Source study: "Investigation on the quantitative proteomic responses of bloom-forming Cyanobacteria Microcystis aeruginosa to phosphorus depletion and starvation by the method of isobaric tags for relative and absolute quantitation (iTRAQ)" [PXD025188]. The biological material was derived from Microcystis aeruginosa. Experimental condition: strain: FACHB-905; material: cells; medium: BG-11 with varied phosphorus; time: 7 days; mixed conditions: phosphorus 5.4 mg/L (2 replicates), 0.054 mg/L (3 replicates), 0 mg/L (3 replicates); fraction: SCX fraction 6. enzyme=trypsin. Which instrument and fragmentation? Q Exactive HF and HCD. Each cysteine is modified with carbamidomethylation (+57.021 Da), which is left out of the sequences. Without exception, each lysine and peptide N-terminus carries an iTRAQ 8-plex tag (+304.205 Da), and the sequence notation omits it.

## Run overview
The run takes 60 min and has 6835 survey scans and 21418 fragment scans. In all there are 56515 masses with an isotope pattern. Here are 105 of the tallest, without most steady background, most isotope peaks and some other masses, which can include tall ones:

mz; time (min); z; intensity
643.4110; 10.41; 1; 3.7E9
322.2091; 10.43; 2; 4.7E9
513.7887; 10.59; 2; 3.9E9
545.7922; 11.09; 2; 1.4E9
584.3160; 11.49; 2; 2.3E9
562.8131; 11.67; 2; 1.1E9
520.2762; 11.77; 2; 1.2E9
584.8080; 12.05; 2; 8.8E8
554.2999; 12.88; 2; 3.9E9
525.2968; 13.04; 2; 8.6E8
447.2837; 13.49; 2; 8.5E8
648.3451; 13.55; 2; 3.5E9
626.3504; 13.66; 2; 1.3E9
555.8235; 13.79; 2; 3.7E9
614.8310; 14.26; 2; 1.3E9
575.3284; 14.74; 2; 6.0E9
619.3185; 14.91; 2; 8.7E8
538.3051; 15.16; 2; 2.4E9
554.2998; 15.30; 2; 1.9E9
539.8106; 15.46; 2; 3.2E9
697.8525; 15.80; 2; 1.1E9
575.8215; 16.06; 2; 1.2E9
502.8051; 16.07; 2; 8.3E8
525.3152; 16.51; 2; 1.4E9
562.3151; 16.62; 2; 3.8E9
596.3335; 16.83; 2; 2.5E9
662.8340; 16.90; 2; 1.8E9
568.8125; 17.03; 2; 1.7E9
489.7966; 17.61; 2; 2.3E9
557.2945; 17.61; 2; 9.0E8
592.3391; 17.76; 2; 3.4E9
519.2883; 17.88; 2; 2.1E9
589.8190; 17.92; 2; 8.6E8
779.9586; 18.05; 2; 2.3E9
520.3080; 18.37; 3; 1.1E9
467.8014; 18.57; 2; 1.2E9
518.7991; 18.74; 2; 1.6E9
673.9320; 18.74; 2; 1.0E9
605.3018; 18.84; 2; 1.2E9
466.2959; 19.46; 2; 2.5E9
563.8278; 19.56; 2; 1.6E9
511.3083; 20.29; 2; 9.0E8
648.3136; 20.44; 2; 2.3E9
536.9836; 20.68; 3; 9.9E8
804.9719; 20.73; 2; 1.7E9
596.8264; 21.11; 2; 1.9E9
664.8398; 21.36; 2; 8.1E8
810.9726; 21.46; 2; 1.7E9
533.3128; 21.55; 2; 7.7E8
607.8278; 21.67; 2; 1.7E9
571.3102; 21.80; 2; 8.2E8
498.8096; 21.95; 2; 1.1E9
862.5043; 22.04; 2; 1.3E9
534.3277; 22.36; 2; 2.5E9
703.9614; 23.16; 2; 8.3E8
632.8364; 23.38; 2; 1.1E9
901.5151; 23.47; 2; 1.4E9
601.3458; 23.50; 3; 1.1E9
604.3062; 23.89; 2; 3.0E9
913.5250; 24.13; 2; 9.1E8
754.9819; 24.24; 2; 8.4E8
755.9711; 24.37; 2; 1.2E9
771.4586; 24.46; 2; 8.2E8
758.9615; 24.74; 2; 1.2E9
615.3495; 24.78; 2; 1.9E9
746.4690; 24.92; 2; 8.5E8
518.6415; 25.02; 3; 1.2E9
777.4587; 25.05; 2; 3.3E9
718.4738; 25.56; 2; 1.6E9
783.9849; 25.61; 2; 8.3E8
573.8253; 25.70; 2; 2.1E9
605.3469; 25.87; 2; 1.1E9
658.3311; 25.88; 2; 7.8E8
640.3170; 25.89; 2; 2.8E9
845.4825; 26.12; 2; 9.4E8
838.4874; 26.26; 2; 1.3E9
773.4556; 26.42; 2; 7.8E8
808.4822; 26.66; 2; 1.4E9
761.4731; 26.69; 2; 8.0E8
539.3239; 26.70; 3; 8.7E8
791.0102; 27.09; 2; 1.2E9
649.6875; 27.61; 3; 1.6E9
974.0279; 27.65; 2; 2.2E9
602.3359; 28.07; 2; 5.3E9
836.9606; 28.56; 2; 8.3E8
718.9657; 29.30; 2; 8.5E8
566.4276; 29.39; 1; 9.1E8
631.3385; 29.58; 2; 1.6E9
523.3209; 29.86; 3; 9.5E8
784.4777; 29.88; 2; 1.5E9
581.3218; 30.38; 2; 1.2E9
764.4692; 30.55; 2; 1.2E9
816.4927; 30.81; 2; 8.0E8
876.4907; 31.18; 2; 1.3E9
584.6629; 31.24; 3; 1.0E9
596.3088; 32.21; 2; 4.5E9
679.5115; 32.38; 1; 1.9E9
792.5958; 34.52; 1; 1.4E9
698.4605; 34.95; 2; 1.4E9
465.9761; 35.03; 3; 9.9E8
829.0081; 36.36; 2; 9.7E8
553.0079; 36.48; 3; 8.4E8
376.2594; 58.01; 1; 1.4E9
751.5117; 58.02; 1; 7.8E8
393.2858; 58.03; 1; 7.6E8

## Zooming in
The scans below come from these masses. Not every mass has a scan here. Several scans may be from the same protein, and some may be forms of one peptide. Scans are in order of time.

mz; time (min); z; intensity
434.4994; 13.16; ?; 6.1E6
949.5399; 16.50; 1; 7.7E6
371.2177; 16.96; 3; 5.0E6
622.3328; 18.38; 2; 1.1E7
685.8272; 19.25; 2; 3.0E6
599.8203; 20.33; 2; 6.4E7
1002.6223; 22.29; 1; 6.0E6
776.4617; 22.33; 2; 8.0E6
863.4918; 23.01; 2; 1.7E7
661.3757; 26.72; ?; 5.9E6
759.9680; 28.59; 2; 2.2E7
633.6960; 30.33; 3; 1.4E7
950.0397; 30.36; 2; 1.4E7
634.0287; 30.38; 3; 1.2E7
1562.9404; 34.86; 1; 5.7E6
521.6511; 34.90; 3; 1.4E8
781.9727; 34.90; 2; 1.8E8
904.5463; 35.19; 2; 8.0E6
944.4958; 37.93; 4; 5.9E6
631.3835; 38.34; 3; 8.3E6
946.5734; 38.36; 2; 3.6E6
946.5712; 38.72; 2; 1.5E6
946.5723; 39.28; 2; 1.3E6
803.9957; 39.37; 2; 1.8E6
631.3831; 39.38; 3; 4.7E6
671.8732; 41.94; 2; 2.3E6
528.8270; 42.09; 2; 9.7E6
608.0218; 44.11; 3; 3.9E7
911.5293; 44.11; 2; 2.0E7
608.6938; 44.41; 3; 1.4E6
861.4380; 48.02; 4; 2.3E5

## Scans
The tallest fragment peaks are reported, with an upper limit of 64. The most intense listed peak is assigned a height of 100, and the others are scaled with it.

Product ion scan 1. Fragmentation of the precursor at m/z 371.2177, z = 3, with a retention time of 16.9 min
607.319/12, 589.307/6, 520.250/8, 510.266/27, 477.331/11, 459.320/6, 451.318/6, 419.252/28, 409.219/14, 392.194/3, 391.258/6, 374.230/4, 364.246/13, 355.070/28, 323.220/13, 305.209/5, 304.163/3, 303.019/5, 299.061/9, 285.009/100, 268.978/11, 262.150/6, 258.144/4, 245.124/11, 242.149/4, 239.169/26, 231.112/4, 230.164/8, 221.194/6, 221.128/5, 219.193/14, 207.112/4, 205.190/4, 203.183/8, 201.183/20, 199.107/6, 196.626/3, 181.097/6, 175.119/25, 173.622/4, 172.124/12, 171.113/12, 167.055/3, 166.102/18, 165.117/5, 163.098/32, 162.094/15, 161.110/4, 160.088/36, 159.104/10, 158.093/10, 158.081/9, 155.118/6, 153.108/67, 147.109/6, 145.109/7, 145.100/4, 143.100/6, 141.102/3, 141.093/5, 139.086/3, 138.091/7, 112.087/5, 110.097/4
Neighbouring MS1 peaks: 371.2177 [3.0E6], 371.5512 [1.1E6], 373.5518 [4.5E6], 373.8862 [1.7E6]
Ranking: {"SIPTFSR": "confident, 99%"}
Protein: Agmatinase (MAE_18840, B0JWM6)
What each peak is: immonium R-NH3 at 112.087; y1-NH3 at 158.093; y1 at 175.119; y2-NH3 at 245.124; y2 at 262.150; y5++ at 304.163; a1 at 364.246; y3-NH3 at 392.194; y3 at 409.219; a2 at 477.331; y4 at 510.266; y5-H2O at 589.307; y5 at 607.319

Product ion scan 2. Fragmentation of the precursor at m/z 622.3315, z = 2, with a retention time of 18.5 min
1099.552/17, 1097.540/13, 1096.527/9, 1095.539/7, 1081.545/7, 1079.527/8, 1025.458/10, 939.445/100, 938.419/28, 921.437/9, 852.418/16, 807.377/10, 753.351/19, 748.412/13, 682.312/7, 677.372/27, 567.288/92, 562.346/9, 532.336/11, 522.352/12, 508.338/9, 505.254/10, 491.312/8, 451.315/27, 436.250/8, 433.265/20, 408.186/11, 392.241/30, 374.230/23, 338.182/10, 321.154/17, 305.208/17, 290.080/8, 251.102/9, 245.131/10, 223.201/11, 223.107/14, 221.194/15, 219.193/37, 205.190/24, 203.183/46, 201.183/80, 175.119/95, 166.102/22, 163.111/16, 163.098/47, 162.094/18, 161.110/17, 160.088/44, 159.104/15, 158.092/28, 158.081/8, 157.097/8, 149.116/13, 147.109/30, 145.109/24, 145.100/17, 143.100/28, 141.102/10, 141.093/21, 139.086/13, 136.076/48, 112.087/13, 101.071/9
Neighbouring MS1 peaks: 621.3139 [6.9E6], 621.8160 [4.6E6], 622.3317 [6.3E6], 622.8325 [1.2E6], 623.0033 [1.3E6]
Ranking: {"SVADAASYR": "confident, 99%"}
Protein: Dihydroorotase (pyrC, B0JQJ1)
What each peak is: immonium R-NH3 at 112.087; immonium Y at 136.076; y1-NH3 at 158.092; y1 at 175.119; y2-NH3 at 321.154; y2 at 338.182; b1 at 392.241; y3-NH3 at 408.186; b2 at 491.312; b3 at 562.346; y5 at 567.288; b4 at 677.372; y6 at 682.312; b5 at 748.412; y7 at 753.351; y8 at 852.418

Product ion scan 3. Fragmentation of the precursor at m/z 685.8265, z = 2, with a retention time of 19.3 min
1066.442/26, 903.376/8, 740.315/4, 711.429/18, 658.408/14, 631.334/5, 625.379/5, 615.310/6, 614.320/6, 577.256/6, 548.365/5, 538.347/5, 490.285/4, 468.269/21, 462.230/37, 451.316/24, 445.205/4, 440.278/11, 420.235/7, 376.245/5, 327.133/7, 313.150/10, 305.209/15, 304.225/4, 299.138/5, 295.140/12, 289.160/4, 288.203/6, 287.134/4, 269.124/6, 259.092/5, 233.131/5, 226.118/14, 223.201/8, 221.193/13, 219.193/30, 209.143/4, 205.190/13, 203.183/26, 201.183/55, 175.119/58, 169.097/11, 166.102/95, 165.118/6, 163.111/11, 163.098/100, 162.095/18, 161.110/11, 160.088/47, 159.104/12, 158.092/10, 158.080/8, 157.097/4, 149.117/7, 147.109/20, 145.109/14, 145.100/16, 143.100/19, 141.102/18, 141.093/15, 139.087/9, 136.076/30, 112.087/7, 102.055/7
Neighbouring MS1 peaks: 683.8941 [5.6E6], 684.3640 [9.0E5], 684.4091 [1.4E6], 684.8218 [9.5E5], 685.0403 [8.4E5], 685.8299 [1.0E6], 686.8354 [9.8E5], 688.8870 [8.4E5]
Ranking: {"YYYDSAER": "fairly confident, 85%"}
Protein: 15-cis-phytoene synthase (pys, B0JT70)
What each peak is: immonium E at 102.055; immonium R-NH3 at 112.087; immonium Y at 136.076; y1-NH3 at 158.092; y1 at 175.119; y2-NH3 at 287.134; cleaved tag at 305.209; a1 at 440.278; y4-NH3 at 445.205; y4 at 462.230; b1 at 468.269; y5 at 577.256; b2 at 631.334; y6 at 740.315; y7 at 903.376

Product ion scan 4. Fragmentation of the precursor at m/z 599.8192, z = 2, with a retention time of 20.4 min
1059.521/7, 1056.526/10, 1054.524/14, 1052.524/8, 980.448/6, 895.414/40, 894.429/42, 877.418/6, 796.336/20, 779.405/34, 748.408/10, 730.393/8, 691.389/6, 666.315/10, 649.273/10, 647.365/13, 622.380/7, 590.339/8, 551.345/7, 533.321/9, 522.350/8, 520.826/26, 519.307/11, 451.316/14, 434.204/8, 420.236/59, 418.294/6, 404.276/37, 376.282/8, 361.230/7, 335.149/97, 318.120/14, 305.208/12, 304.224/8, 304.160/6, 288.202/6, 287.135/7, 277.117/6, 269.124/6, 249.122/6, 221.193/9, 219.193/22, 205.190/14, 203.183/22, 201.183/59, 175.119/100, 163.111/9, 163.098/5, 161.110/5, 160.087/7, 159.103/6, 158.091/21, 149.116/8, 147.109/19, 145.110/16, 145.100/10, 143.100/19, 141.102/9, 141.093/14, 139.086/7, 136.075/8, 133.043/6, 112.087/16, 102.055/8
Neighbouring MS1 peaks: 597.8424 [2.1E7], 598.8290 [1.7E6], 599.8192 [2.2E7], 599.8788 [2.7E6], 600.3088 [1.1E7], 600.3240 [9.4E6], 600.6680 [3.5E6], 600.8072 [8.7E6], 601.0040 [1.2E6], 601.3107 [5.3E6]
Ranking: {"DINTFER": "fairly confident, 85%"}
Protein: Polyphosphate kinase-2-related domain-containing protein (MAE_62470, B0JL70)
What each peak is: immonium E at 102.055; immonium R-NH3 at 112.087; y1-NH3 at 158.091; y1 at 175.119; y2-NH3 at 287.135; y2 at 304.160; b1 at 420.236; y3-NH3 at 434.204; b2 at 533.321; b3 at 647.365; y5 at 666.315; b4-H2O at 730.393; b4 at 748.408; y6 at 779.405

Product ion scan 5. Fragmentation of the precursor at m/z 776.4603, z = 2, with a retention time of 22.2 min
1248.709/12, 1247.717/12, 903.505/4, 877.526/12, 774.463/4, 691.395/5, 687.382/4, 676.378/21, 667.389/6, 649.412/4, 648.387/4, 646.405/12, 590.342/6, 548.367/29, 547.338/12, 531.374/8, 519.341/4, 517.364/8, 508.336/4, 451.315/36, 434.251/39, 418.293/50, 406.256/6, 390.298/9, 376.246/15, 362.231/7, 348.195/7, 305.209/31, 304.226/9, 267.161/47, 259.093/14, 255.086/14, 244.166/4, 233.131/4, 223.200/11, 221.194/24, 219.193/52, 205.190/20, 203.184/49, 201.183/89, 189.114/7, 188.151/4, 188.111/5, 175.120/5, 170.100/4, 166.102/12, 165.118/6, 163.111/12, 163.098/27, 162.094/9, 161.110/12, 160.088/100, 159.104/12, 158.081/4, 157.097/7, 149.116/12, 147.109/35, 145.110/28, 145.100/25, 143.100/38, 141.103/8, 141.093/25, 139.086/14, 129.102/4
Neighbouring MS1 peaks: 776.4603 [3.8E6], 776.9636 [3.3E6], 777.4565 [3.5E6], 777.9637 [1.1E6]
Ranking: {"LIDAGETPK": "fairly confident, 90%"}
Protein: Cation or drug efflux system protein (MAE_07150, B0JQ78)
What each peak is: cleaved tag at 305.209; a1 at 390.298; b1 at 418.293; y1 at 451.315; b2 at 531.374; y2 at 548.367; b3 at 646.405; y3 at 649.412; b5 at 774.463; b6 at 903.505

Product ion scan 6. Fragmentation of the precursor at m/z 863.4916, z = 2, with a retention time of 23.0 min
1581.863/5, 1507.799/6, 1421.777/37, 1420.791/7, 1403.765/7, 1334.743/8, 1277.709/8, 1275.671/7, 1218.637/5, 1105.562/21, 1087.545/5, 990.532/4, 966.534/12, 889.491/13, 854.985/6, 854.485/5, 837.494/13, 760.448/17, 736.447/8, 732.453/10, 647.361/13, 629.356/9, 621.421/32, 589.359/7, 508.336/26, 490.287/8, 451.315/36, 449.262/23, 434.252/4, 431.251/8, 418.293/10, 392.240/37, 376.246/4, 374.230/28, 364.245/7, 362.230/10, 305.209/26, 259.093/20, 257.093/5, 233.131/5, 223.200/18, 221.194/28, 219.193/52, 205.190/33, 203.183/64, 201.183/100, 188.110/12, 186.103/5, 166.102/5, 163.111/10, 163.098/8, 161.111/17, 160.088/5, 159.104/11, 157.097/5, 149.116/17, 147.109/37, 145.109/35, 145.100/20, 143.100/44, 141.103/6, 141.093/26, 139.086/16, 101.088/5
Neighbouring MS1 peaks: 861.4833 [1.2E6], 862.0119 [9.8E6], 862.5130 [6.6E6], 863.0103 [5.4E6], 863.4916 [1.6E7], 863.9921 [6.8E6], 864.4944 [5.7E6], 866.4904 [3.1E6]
Ranking: {"SGPTIETDLGK": "confident, 99%"}
Protein: Uncharacterized protein (MAE_55820, B0JGY8)
What each peak is: cleaved tag at 305.209; a1 at 364.245; b1 at 392.240; b2-H2O at 431.251; b2 at 449.262; y1 at 451.315; y2 at 508.336; y3 at 621.421; b4-H2O at 629.356; b4 at 647.361; a5 at 732.453; y4 at 736.447; b5 at 760.448; y5 at 837.494; precursor-H2O++ at 854.485; precursor-NH3++ at 854.985; b6 at 889.491; y6 at 966.534; b7 at 990.532; b8-H2O at 1087.545; b8 at 1105.562; b9 at 1218.637; b10 at 1275.671; y9 at 1277.709; y10 at 1334.743

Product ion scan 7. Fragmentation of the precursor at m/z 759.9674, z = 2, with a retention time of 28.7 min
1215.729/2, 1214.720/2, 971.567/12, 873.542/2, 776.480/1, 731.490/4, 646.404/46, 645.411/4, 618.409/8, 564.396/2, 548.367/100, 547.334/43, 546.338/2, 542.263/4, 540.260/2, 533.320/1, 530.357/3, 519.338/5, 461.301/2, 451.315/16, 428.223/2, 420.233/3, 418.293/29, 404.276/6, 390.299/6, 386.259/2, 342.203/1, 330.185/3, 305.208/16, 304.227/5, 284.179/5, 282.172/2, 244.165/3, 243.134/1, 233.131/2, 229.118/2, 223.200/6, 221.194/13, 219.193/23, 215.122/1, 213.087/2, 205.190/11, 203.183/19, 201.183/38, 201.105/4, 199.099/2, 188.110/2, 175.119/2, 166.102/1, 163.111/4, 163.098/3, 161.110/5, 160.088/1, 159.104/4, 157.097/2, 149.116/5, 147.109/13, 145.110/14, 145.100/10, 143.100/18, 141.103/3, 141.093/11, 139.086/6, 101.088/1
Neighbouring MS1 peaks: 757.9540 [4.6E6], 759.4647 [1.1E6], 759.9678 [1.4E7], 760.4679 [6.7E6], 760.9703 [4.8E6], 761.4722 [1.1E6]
Ranking: {"LEVIPDPK": "tentative, 50%"}
Protein: Thiazole synthase (thiG, B0JUA9), if the peptide is right
What each peak is: internal-PD at 213.087; internal-EV at 229.118; cleaved tag at 305.208; internal-EVI at 342.203; a1 at 390.299; b1 at 418.293; y1 at 451.315; a2 at 519.338; y2-H2O at 530.357; b2 at 547.334; y2 at 548.367; a3 at 618.409; b3 at 646.404; b6 at 971.567

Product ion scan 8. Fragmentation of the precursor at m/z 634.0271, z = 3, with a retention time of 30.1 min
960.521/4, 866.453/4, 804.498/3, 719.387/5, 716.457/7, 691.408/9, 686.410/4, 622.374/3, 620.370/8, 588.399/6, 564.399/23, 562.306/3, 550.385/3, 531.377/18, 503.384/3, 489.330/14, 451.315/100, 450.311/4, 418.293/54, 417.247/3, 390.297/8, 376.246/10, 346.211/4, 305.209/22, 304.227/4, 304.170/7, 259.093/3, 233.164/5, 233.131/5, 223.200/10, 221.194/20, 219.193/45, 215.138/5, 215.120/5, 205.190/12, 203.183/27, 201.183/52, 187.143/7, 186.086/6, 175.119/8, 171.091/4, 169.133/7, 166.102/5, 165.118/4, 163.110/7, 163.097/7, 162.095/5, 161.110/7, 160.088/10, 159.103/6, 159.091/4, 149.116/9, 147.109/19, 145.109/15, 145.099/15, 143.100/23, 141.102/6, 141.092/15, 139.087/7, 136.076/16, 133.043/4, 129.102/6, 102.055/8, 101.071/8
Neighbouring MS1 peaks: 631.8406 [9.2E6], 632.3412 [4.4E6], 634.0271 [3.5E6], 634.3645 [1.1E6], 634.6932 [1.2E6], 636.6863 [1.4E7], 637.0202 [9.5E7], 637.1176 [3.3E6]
Ranking: {"LLGQEDNNFIK isolated at M+1": "tentative, 45%", "LLGQEDN(deam)NFIK": "doubtful, 35%", "LLGQEDNN(deam)FIK": "doubtful, 20%"}
Protein: Thiazole synthase (thiG, B0JUA9)
What each peak is under the best match: immonium Q at 101.071; immonium E at 102.055; cleaved tag at 305.209; a1 at 390.297; b1 at 418.293; y1 at 451.315; a2 at 503.384; b2 at 531.377; y2 at 564.399; b3 at 588.399; b4 at 716.457; b6 at 960.521

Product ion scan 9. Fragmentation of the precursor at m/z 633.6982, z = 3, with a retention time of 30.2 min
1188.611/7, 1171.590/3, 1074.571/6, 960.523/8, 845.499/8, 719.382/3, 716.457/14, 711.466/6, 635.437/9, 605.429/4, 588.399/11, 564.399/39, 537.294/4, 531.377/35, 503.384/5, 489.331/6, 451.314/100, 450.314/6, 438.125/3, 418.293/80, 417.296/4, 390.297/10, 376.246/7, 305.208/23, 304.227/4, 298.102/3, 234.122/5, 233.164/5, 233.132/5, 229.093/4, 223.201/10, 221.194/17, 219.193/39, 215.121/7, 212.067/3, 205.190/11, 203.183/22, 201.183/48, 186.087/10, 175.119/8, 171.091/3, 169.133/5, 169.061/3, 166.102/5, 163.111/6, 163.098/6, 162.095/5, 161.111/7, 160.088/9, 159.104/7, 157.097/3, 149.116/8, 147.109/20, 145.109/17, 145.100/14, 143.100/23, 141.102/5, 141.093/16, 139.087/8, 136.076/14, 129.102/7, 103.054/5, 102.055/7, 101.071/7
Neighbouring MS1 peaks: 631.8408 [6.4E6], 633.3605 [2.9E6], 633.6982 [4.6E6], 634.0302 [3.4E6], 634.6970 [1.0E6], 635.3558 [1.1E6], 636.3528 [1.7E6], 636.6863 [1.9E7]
Ranking: {"LLGQEDNNFIK": "confident, 99%"}
Protein: Thiazole synthase (thiG, B0JUA9)
What each peak is: immonium Q at 101.071; immonium E at 102.055; internal-GQ at 186.087; internal-NN at 229.093; cleaved tag at 305.208; a1 at 390.297; b1 at 418.293; y1 at 451.314; a2 at 503.384; b2 at 531.377; y2 at 564.399; b3 at 588.399; y3 at 711.466; b4 at 716.457; b5 at 845.499; b6 at 960.523; b7 at 1074.571; b8-NH3 at 1171.590; b8 at 1188.611

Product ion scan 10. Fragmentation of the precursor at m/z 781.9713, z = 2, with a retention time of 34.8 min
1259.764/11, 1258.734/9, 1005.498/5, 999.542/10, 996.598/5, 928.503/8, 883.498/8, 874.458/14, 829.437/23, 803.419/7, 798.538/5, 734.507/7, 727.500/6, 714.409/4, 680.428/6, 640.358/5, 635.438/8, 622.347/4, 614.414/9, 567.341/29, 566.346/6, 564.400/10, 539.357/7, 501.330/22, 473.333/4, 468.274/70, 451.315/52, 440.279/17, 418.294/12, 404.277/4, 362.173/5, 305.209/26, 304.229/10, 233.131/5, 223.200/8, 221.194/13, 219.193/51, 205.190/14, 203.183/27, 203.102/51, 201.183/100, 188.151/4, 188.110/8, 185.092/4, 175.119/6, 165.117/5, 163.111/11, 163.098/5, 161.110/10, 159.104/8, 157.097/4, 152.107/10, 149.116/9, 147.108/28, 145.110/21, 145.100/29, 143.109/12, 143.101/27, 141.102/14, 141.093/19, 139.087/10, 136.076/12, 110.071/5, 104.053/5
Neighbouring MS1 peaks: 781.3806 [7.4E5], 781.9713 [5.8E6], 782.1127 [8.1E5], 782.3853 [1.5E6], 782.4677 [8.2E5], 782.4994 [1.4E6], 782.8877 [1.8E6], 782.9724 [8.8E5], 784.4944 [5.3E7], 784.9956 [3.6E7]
Ranking: {"YVFDVALK": "confident, 99%"}
Protein: Large ribosomal subunit protein uL23 (rplW, B0JI01)
What each peak is: immonium Y at 136.076; cleaved tag at 305.209; a1 at 440.279; y1 at 451.315; b1 at 468.274; y2 at 564.400; b2 at 567.341; y3 at 635.438; b3 at 714.409; y4 at 734.507; b4 at 829.437; b5 at 928.503; y6 at 996.598; b6 at 999.542

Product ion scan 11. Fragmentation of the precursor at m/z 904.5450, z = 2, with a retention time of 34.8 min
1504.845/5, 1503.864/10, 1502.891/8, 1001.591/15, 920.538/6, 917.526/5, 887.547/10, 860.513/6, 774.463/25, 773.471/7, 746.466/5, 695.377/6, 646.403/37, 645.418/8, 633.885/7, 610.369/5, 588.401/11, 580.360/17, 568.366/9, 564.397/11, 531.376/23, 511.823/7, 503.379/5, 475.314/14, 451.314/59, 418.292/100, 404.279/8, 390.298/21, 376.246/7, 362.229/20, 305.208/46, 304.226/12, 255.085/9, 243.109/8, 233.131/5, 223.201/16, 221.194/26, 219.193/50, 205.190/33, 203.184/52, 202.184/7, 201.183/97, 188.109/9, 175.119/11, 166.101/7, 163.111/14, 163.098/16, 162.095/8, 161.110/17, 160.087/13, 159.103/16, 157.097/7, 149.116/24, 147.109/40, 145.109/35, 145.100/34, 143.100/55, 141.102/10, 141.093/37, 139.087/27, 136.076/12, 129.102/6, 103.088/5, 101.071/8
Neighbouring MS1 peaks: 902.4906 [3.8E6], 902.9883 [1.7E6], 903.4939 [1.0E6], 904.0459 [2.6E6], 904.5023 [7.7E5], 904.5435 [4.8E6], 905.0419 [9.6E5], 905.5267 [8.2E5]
Ranking: {"ILDQINQNLK isolated at M+1": "confident, 99%"}
Protein: Uncharacterized protein (MAE_55820, B0JGY8)
What each peak is: immonium Q at 101.071; cleaved tag at 305.208; a1 at 390.298; b1 at 418.292; y1 at 451.314; a2 at 503.379; b2 at 531.376; y2 at 564.397; b3 at 646.403; a4 at 746.466; b4 at 774.463; b5 at 887.547; y5 at 920.538; b6 at 1001.591

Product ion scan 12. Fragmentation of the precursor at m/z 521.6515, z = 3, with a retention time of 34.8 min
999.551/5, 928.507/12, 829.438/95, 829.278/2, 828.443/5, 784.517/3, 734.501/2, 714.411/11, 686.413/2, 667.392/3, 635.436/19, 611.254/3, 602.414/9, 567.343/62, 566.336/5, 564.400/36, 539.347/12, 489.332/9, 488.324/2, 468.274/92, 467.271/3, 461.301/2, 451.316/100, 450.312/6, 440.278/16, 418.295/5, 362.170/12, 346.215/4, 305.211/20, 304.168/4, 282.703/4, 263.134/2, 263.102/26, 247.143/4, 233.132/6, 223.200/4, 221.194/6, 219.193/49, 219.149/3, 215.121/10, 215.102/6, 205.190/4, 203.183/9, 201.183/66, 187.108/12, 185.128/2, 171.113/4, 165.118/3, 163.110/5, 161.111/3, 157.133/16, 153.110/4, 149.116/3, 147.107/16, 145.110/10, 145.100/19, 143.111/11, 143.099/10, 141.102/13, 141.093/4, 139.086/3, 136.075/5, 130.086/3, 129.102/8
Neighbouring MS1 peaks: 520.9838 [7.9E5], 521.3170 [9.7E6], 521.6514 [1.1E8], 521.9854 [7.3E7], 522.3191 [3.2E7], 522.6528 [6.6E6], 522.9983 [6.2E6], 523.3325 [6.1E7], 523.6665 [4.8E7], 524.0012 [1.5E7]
The same neutral mass as scan 10, in a different charge state and at about the same time. The peaks in common include that scan's b3, b4, b5, b6, y1, y2, y3 and y4.
Ranking: {"YVFDVALK": "confident, 99%"}
Protein: Large ribosomal subunit protein uL23 (rplW, B0JI01)
What each peak is: immonium Y at 136.075; internal-AL-CO at 157.133; internal-VA at 171.113; internal-AL at 185.128; internal-DV-CO at 187.108; internal-DV at 215.102; internal-VF-CO at 219.149; internal-VF at 247.143; internal-FD at 263.102; y2++ at 282.703; cleaved tag at 305.211; internal-VFD at 362.170; a1 at 440.278; y1 at 451.316; b1 at 468.274; a2 at 539.347; y2 at 564.400; b2 at 567.343; y3 at 635.436; a3 at 686.413; b3 at 714.411; y4 at 734.501; b4 at 829.438; b5 at 928.507; b6 at 999.551

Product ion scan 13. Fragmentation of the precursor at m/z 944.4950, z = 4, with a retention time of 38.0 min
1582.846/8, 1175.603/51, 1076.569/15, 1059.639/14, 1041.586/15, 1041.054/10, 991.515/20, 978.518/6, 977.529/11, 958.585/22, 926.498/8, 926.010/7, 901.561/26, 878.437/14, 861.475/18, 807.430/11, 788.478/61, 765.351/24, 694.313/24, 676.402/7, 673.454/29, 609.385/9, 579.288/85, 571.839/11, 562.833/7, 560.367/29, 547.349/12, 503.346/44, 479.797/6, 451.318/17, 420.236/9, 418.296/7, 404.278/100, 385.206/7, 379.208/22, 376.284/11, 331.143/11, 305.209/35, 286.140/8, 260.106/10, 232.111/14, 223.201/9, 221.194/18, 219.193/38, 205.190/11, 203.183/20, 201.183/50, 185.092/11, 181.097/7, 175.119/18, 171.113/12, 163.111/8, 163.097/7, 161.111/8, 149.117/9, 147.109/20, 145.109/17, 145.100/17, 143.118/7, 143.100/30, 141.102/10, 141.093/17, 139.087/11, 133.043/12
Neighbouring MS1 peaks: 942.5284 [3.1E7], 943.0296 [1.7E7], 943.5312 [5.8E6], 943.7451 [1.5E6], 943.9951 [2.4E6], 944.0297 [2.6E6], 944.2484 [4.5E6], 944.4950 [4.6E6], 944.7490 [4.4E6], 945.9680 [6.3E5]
Ranking: {"AIAEVIGEQLEDAFTN(deam)ALSELGKFDAEQR isolated at M+1": "doubtful, 30%", "AIAEVIGEQLEDAFTNALSELGKFDAEQR isolated at M+2": "doubtful, 20%", "AIAEVIGEQ(deam)LEDAFTNALSELGKFDAEQR isolated at M+1": "doubtful, 5%"}
Protein: Thylakoid lumen protein (MAE_44650, B0JTI4), if the peptide is right
What each peak is under the best match: y1 at 175.119; cleaved tag at 305.209; b3 at 560.367; y6 at 765.351; b5 at 788.478; b6 at 901.561; b7 at 958.585

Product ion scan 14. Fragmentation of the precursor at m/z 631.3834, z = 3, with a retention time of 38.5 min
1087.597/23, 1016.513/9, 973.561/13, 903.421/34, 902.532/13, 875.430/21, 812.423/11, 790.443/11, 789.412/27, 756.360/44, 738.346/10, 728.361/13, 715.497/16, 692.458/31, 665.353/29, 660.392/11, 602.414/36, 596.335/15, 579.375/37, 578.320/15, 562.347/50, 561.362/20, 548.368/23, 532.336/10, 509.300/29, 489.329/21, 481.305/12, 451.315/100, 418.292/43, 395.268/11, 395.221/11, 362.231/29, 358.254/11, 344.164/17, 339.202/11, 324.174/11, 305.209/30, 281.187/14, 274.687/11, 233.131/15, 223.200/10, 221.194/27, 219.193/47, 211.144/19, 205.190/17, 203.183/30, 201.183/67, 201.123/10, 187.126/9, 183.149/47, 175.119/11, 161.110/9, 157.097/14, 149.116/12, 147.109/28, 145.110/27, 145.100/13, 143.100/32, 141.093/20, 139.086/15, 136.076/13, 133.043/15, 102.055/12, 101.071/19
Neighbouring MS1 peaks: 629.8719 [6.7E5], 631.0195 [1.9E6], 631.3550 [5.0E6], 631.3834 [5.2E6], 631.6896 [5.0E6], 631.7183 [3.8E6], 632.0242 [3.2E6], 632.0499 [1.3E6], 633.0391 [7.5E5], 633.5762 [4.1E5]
Ranking: {"LALLQAATSGNPK": "confident, 98%"}
Protein: Dihydroorotase (pyrC, B0JQJ1)
What each peak is: immonium Q at 101.071; y2++ at 274.687; cleaved tag at 305.209; y5-NH3++ at 395.221; b1 at 418.292; y1 at 451.315; b2 at 489.329; y2 at 548.368; b3 at 602.414; b4 at 715.497

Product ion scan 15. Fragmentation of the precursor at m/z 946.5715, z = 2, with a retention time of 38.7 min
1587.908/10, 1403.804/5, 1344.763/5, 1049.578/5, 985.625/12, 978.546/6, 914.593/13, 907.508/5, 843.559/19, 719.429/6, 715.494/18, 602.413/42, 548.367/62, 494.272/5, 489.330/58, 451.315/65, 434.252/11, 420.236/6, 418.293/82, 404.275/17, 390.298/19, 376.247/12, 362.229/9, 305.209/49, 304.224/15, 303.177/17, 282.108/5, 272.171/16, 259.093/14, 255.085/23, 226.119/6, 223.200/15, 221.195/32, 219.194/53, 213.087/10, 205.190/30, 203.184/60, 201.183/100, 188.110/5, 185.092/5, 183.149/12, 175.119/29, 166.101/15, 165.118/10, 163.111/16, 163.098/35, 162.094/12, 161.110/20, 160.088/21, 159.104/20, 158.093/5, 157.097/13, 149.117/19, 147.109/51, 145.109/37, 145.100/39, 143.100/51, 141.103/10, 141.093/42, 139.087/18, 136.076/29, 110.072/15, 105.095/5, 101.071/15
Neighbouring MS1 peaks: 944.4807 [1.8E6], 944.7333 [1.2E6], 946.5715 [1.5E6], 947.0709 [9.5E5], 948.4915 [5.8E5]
Same neutral mass as scan 14, in a different charge state and at about the same time. Shared peaks include that scan's b1, b2, b3, b4, y1 and y2.
Ranking: {"LALLQAATSGNPK": "confident, 99%"}
Protein: Dihydroorotase (pyrC, B0JQJ1)
What each peak is: immonium Q at 101.071; cleaved tag at 305.209; a1 at 390.298; b1 at 418.293; y1 at 451.315; b2 at 489.330; y2 at 548.367; b3 at 602.413; b4 at 715.494; y4 at 719.429; b5 at 843.559; y6 at 907.508; b6 at 914.593; y7 at 978.546; b7 at 985.625; y8 at 1049.578; b11 at 1344.763; y11 at 1403.804

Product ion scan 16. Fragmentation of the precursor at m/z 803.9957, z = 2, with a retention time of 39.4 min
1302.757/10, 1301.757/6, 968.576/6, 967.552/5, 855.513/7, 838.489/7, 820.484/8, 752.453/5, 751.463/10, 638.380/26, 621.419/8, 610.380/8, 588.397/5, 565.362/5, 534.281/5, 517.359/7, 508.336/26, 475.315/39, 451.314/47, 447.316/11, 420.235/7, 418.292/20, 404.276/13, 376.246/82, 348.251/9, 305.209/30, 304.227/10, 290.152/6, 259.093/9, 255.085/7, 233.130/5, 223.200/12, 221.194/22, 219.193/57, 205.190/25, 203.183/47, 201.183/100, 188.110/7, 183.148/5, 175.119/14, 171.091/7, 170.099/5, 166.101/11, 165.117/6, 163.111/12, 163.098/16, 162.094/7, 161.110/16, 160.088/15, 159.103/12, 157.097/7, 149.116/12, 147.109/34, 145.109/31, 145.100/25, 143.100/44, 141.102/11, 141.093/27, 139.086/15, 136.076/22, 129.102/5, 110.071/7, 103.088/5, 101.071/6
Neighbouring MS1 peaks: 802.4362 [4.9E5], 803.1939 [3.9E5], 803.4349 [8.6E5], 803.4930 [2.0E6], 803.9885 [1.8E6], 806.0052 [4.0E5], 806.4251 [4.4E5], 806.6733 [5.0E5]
Ranking: {"AVYLSFLGK isolated at M+1": "confident, 99%"}
Protein: Lysine--tRNA ligase (lysS, B0JIK2)
What each peak is: immonium Y at 136.076; cleaved tag at 305.209; a1 at 348.251; b1 at 376.246; a2 at 447.316; y1 at 451.314; b2 at 475.315; y2 at 508.336; a3 at 610.380; y3 at 621.419; b3 at 638.380; b4 at 751.463; b5-H2O at 820.484; b5 at 838.489; y5 at 855.513; b6-H2O at 967.552

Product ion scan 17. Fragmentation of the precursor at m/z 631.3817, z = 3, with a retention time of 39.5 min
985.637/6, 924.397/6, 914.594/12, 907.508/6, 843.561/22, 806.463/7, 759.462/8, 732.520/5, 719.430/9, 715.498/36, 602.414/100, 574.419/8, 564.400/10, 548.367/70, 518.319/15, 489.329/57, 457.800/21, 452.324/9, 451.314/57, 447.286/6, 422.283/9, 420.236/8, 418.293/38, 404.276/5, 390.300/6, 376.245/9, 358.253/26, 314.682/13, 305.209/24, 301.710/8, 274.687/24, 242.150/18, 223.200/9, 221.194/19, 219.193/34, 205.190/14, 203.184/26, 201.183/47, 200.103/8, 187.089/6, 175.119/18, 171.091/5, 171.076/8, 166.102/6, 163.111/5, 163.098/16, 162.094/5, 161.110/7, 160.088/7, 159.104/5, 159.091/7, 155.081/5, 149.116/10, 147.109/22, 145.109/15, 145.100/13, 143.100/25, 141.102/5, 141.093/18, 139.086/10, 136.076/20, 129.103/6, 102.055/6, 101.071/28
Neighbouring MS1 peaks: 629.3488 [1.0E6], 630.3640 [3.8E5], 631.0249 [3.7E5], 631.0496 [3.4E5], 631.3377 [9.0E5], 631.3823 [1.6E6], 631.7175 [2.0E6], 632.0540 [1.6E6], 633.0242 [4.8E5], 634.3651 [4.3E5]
The same precursor as scan 14. Shared peaks include that scan's b1, b2, b3, b4, y1, y2 and y2++.
Ranking: {"LALLQAATSGNPK": "confident, 99%"}
Protein: Dihydroorotase (pyrC, B0JQJ1)
What each peak is: immonium Q at 101.071; internal-QA at 200.103; internal-LQ at 242.150; y2++ at 274.687; cleaved tag at 305.209; a1 at 390.300; b1 at 418.293; y1 at 451.314; b2 at 489.329; y2 at 548.367; a3 at 574.419; b3 at 602.414; b4 at 715.498; y4 at 719.430; y5 at 806.463; b5 at 843.561; y6 at 907.508; b6 at 914.594

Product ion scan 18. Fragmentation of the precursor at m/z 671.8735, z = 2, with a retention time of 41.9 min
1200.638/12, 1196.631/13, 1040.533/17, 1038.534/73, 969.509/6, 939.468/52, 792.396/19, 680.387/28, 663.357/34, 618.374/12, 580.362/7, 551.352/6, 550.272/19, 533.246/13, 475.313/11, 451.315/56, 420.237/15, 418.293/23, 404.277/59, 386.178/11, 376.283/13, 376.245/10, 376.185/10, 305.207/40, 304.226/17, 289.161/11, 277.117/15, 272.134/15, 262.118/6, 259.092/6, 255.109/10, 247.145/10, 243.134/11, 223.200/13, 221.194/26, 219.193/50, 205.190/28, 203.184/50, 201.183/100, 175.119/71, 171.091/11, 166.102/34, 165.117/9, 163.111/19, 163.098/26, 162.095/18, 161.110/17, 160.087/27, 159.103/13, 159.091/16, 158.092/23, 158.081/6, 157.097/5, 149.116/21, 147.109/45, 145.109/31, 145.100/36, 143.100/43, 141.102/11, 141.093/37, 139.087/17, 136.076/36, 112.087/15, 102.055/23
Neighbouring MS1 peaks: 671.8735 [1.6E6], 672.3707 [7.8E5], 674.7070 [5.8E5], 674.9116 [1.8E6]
Ranking: {"VFEIFNNR": "confident, 99%"}
Protein: Anti-sigma factor antagonist (MAE_59050, B0JJ19)
What each peak is: immonium E at 102.055; immonium R-NH3 at 112.087; y1-NH3 at 158.092; y1 at 175.119; y2-NH3 at 272.134; y2 at 289.161; a1 at 376.283; y3-NH3 at 386.178; b1 at 404.277; y4-NH3 at 533.246; y4 at 550.272; b2 at 551.352; y5 at 663.357; b3 at 680.387; y6 at 792.396; y7 at 939.468

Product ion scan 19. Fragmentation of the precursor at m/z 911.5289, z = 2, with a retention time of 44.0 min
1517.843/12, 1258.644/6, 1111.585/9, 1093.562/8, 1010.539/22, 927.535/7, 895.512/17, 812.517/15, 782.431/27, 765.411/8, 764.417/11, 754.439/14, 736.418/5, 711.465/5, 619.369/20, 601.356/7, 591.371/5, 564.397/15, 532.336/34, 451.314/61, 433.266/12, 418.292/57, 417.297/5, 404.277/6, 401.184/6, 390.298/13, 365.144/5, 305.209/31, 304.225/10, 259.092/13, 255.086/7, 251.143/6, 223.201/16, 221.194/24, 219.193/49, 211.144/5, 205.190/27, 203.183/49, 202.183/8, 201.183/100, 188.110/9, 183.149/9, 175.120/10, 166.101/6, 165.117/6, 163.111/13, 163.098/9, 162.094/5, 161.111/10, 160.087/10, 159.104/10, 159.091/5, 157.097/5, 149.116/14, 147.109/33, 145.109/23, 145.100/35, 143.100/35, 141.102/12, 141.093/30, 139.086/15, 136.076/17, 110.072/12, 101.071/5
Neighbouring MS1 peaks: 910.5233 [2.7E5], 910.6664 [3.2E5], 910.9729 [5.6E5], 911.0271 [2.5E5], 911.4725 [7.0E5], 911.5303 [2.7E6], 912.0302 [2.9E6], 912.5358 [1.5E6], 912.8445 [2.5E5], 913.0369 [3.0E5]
Ranking: {"LNSYIDTFLK": "confident, 99%"}
Protein: Lysine--tRNA ligase (lysS, B0JIK2)
What each peak is: immonium Y at 136.076; cleaved tag at 305.209; internal-NSY at 365.144; a1 at 390.298; b1 at 418.292; y1 at 451.314; b2 at 532.336; y2 at 564.397; a3 at 591.371; b3-H2O at 601.356; b3 at 619.369; y3 at 711.465; a4 at 754.439; b4-H2O at 764.417; b4 at 782.431; y4 at 812.517; b5 at 895.512; y5 at 927.535; b6 at 1010.539; b7 at 1111.585; b8 at 1258.644

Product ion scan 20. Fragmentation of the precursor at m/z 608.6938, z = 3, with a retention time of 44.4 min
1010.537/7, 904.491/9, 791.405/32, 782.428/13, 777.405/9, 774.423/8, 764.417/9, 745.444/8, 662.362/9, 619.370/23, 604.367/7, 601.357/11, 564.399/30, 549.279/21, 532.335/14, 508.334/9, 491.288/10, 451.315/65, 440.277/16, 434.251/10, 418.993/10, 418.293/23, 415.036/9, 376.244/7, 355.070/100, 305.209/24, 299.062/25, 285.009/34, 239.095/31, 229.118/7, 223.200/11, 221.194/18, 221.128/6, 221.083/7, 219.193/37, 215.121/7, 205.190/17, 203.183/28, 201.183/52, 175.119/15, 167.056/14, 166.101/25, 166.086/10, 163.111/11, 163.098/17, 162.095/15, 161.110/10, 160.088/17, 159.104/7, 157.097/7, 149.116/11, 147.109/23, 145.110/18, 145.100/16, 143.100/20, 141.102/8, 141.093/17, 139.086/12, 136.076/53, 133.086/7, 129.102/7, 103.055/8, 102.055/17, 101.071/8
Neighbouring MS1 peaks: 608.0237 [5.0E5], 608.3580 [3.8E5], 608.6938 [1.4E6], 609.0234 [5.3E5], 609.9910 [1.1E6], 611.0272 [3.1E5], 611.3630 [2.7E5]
Ranking: {"LNSYIDTFLK isolated at M+2": "confident, 99%"}
Protein: Lysine--tRNA ligase (lysS, B0JIK2)
What each peak is: immonium Y at 136.076; cleaved tag at 305.209; b1 at 418.293; y1 at 451.315; b2 at 532.335; y2 at 564.399; b3-H2O at 601.357; b3 at 619.370; b4-H2O at 764.417; b4 at 782.428; b6 at 1010.537

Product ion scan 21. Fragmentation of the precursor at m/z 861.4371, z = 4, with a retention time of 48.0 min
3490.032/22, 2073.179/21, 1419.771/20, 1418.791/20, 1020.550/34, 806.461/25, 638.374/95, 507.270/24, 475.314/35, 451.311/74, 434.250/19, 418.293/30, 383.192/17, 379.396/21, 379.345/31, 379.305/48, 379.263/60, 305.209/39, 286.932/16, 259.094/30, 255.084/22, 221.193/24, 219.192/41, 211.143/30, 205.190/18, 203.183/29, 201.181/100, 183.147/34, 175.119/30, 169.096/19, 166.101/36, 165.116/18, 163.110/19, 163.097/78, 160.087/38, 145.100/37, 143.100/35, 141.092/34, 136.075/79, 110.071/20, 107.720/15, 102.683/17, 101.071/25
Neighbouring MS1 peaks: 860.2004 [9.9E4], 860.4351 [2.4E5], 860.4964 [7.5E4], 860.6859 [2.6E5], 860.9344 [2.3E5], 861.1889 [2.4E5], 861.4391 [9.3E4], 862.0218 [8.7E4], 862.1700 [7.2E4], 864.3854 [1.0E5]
Ranking: no peptide assigned

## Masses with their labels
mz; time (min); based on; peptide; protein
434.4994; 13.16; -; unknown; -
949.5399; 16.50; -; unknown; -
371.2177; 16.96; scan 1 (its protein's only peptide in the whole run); SIPTFSR; Agmatinase (B0JWM6) (rests on one peptide)
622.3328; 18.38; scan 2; SVADAASYR; pyrC
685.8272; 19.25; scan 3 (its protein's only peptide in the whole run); YYYDSAER; pys (rests on one peptide)
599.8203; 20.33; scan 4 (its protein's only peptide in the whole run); DINTFER; Polyphosphate kinase-2-related domain-containing protein (B0JL70) (rests on one peptide)
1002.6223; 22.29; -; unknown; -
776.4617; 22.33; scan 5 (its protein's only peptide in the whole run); LIDAGETPK; Cation or drug efflux system protein (B0JQ78) (rests on one peptide)
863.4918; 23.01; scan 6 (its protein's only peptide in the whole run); SGPTIETDLGK; Uncharacterized protein (B0JGY8) (rests on one peptide)
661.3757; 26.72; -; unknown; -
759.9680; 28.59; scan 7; LEVIPDPK (only a guess); thiG, if the peptide is right
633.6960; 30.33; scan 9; LLGQEDNNFIK; thiG
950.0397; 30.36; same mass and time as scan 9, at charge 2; LLGQEDNNFIK; thiG
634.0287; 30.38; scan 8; LLGQEDNNFIK isolated at M+1 (uncertain); thiG
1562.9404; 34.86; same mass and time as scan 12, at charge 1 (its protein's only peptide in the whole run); YVFDVALK; rplW (rests on one peptide)
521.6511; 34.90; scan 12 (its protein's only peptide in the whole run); YVFDVALK; rplW (rests on one peptide)
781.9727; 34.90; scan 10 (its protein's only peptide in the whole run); YVFDVALK; rplW (rests on one peptide)
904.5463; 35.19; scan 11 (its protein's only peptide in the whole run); ILDQINQNLK isolated at M+1; Uncharacterized protein (B0JGY8) (rests on one peptide)
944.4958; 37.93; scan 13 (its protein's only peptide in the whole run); AIAEVIGEQLEDAFTN(deam)ALSELGKFDAEQR isolated at M+1 (only a guess); Thylakoid lumen protein (B0JTI4), if the peptide is right (rests on one peptide)
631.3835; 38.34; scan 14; LALLQAATSGNPK; pyrC
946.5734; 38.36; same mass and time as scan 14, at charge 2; LALLQAATSGNPK; pyrC
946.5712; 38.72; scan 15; LALLQAATSGNPK; pyrC
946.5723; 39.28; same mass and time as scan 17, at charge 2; LALLQAATSGNPK; pyrC
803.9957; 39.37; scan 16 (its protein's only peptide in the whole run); AVYLSFLGK isolated at M+1; lysS (rests on one peptide)
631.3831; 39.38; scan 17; LALLQAATSGNPK; pyrC
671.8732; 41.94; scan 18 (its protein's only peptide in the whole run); VFEIFNNR; Anti-sigma factor antagonist (B0JJ19) (rests on one peptide)
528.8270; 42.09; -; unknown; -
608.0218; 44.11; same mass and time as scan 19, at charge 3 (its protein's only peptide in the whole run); LNSYIDTFLK; lysS (rests on one peptide)
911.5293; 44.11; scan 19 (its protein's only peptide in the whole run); LNSYIDTFLK; lysS (rests on one peptide)
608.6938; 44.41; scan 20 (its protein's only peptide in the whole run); LNSYIDTFLK isolated at M+2; lysS (rests on one peptide)
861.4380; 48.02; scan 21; unknown; -

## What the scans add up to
- Scans 2, 14, 15 and 17: 2 peptides of Dihydroorotase (pyrC, B0JQJ1). These scans cover residues 48-56 and 229-241 of its 344 residues.
- Scans 6 and 11: 2 peptides of Uncharacterized protein (MAE_55820, B0JGY8). These scans cover residues 2-22 of its 106 residues.
- Scans 16, 19 and 20: 2 peptides of Lysine--tRNA ligase (lysS, B0JIK2). These scans cover residues 130-139 and 489-497 of its 535 residues.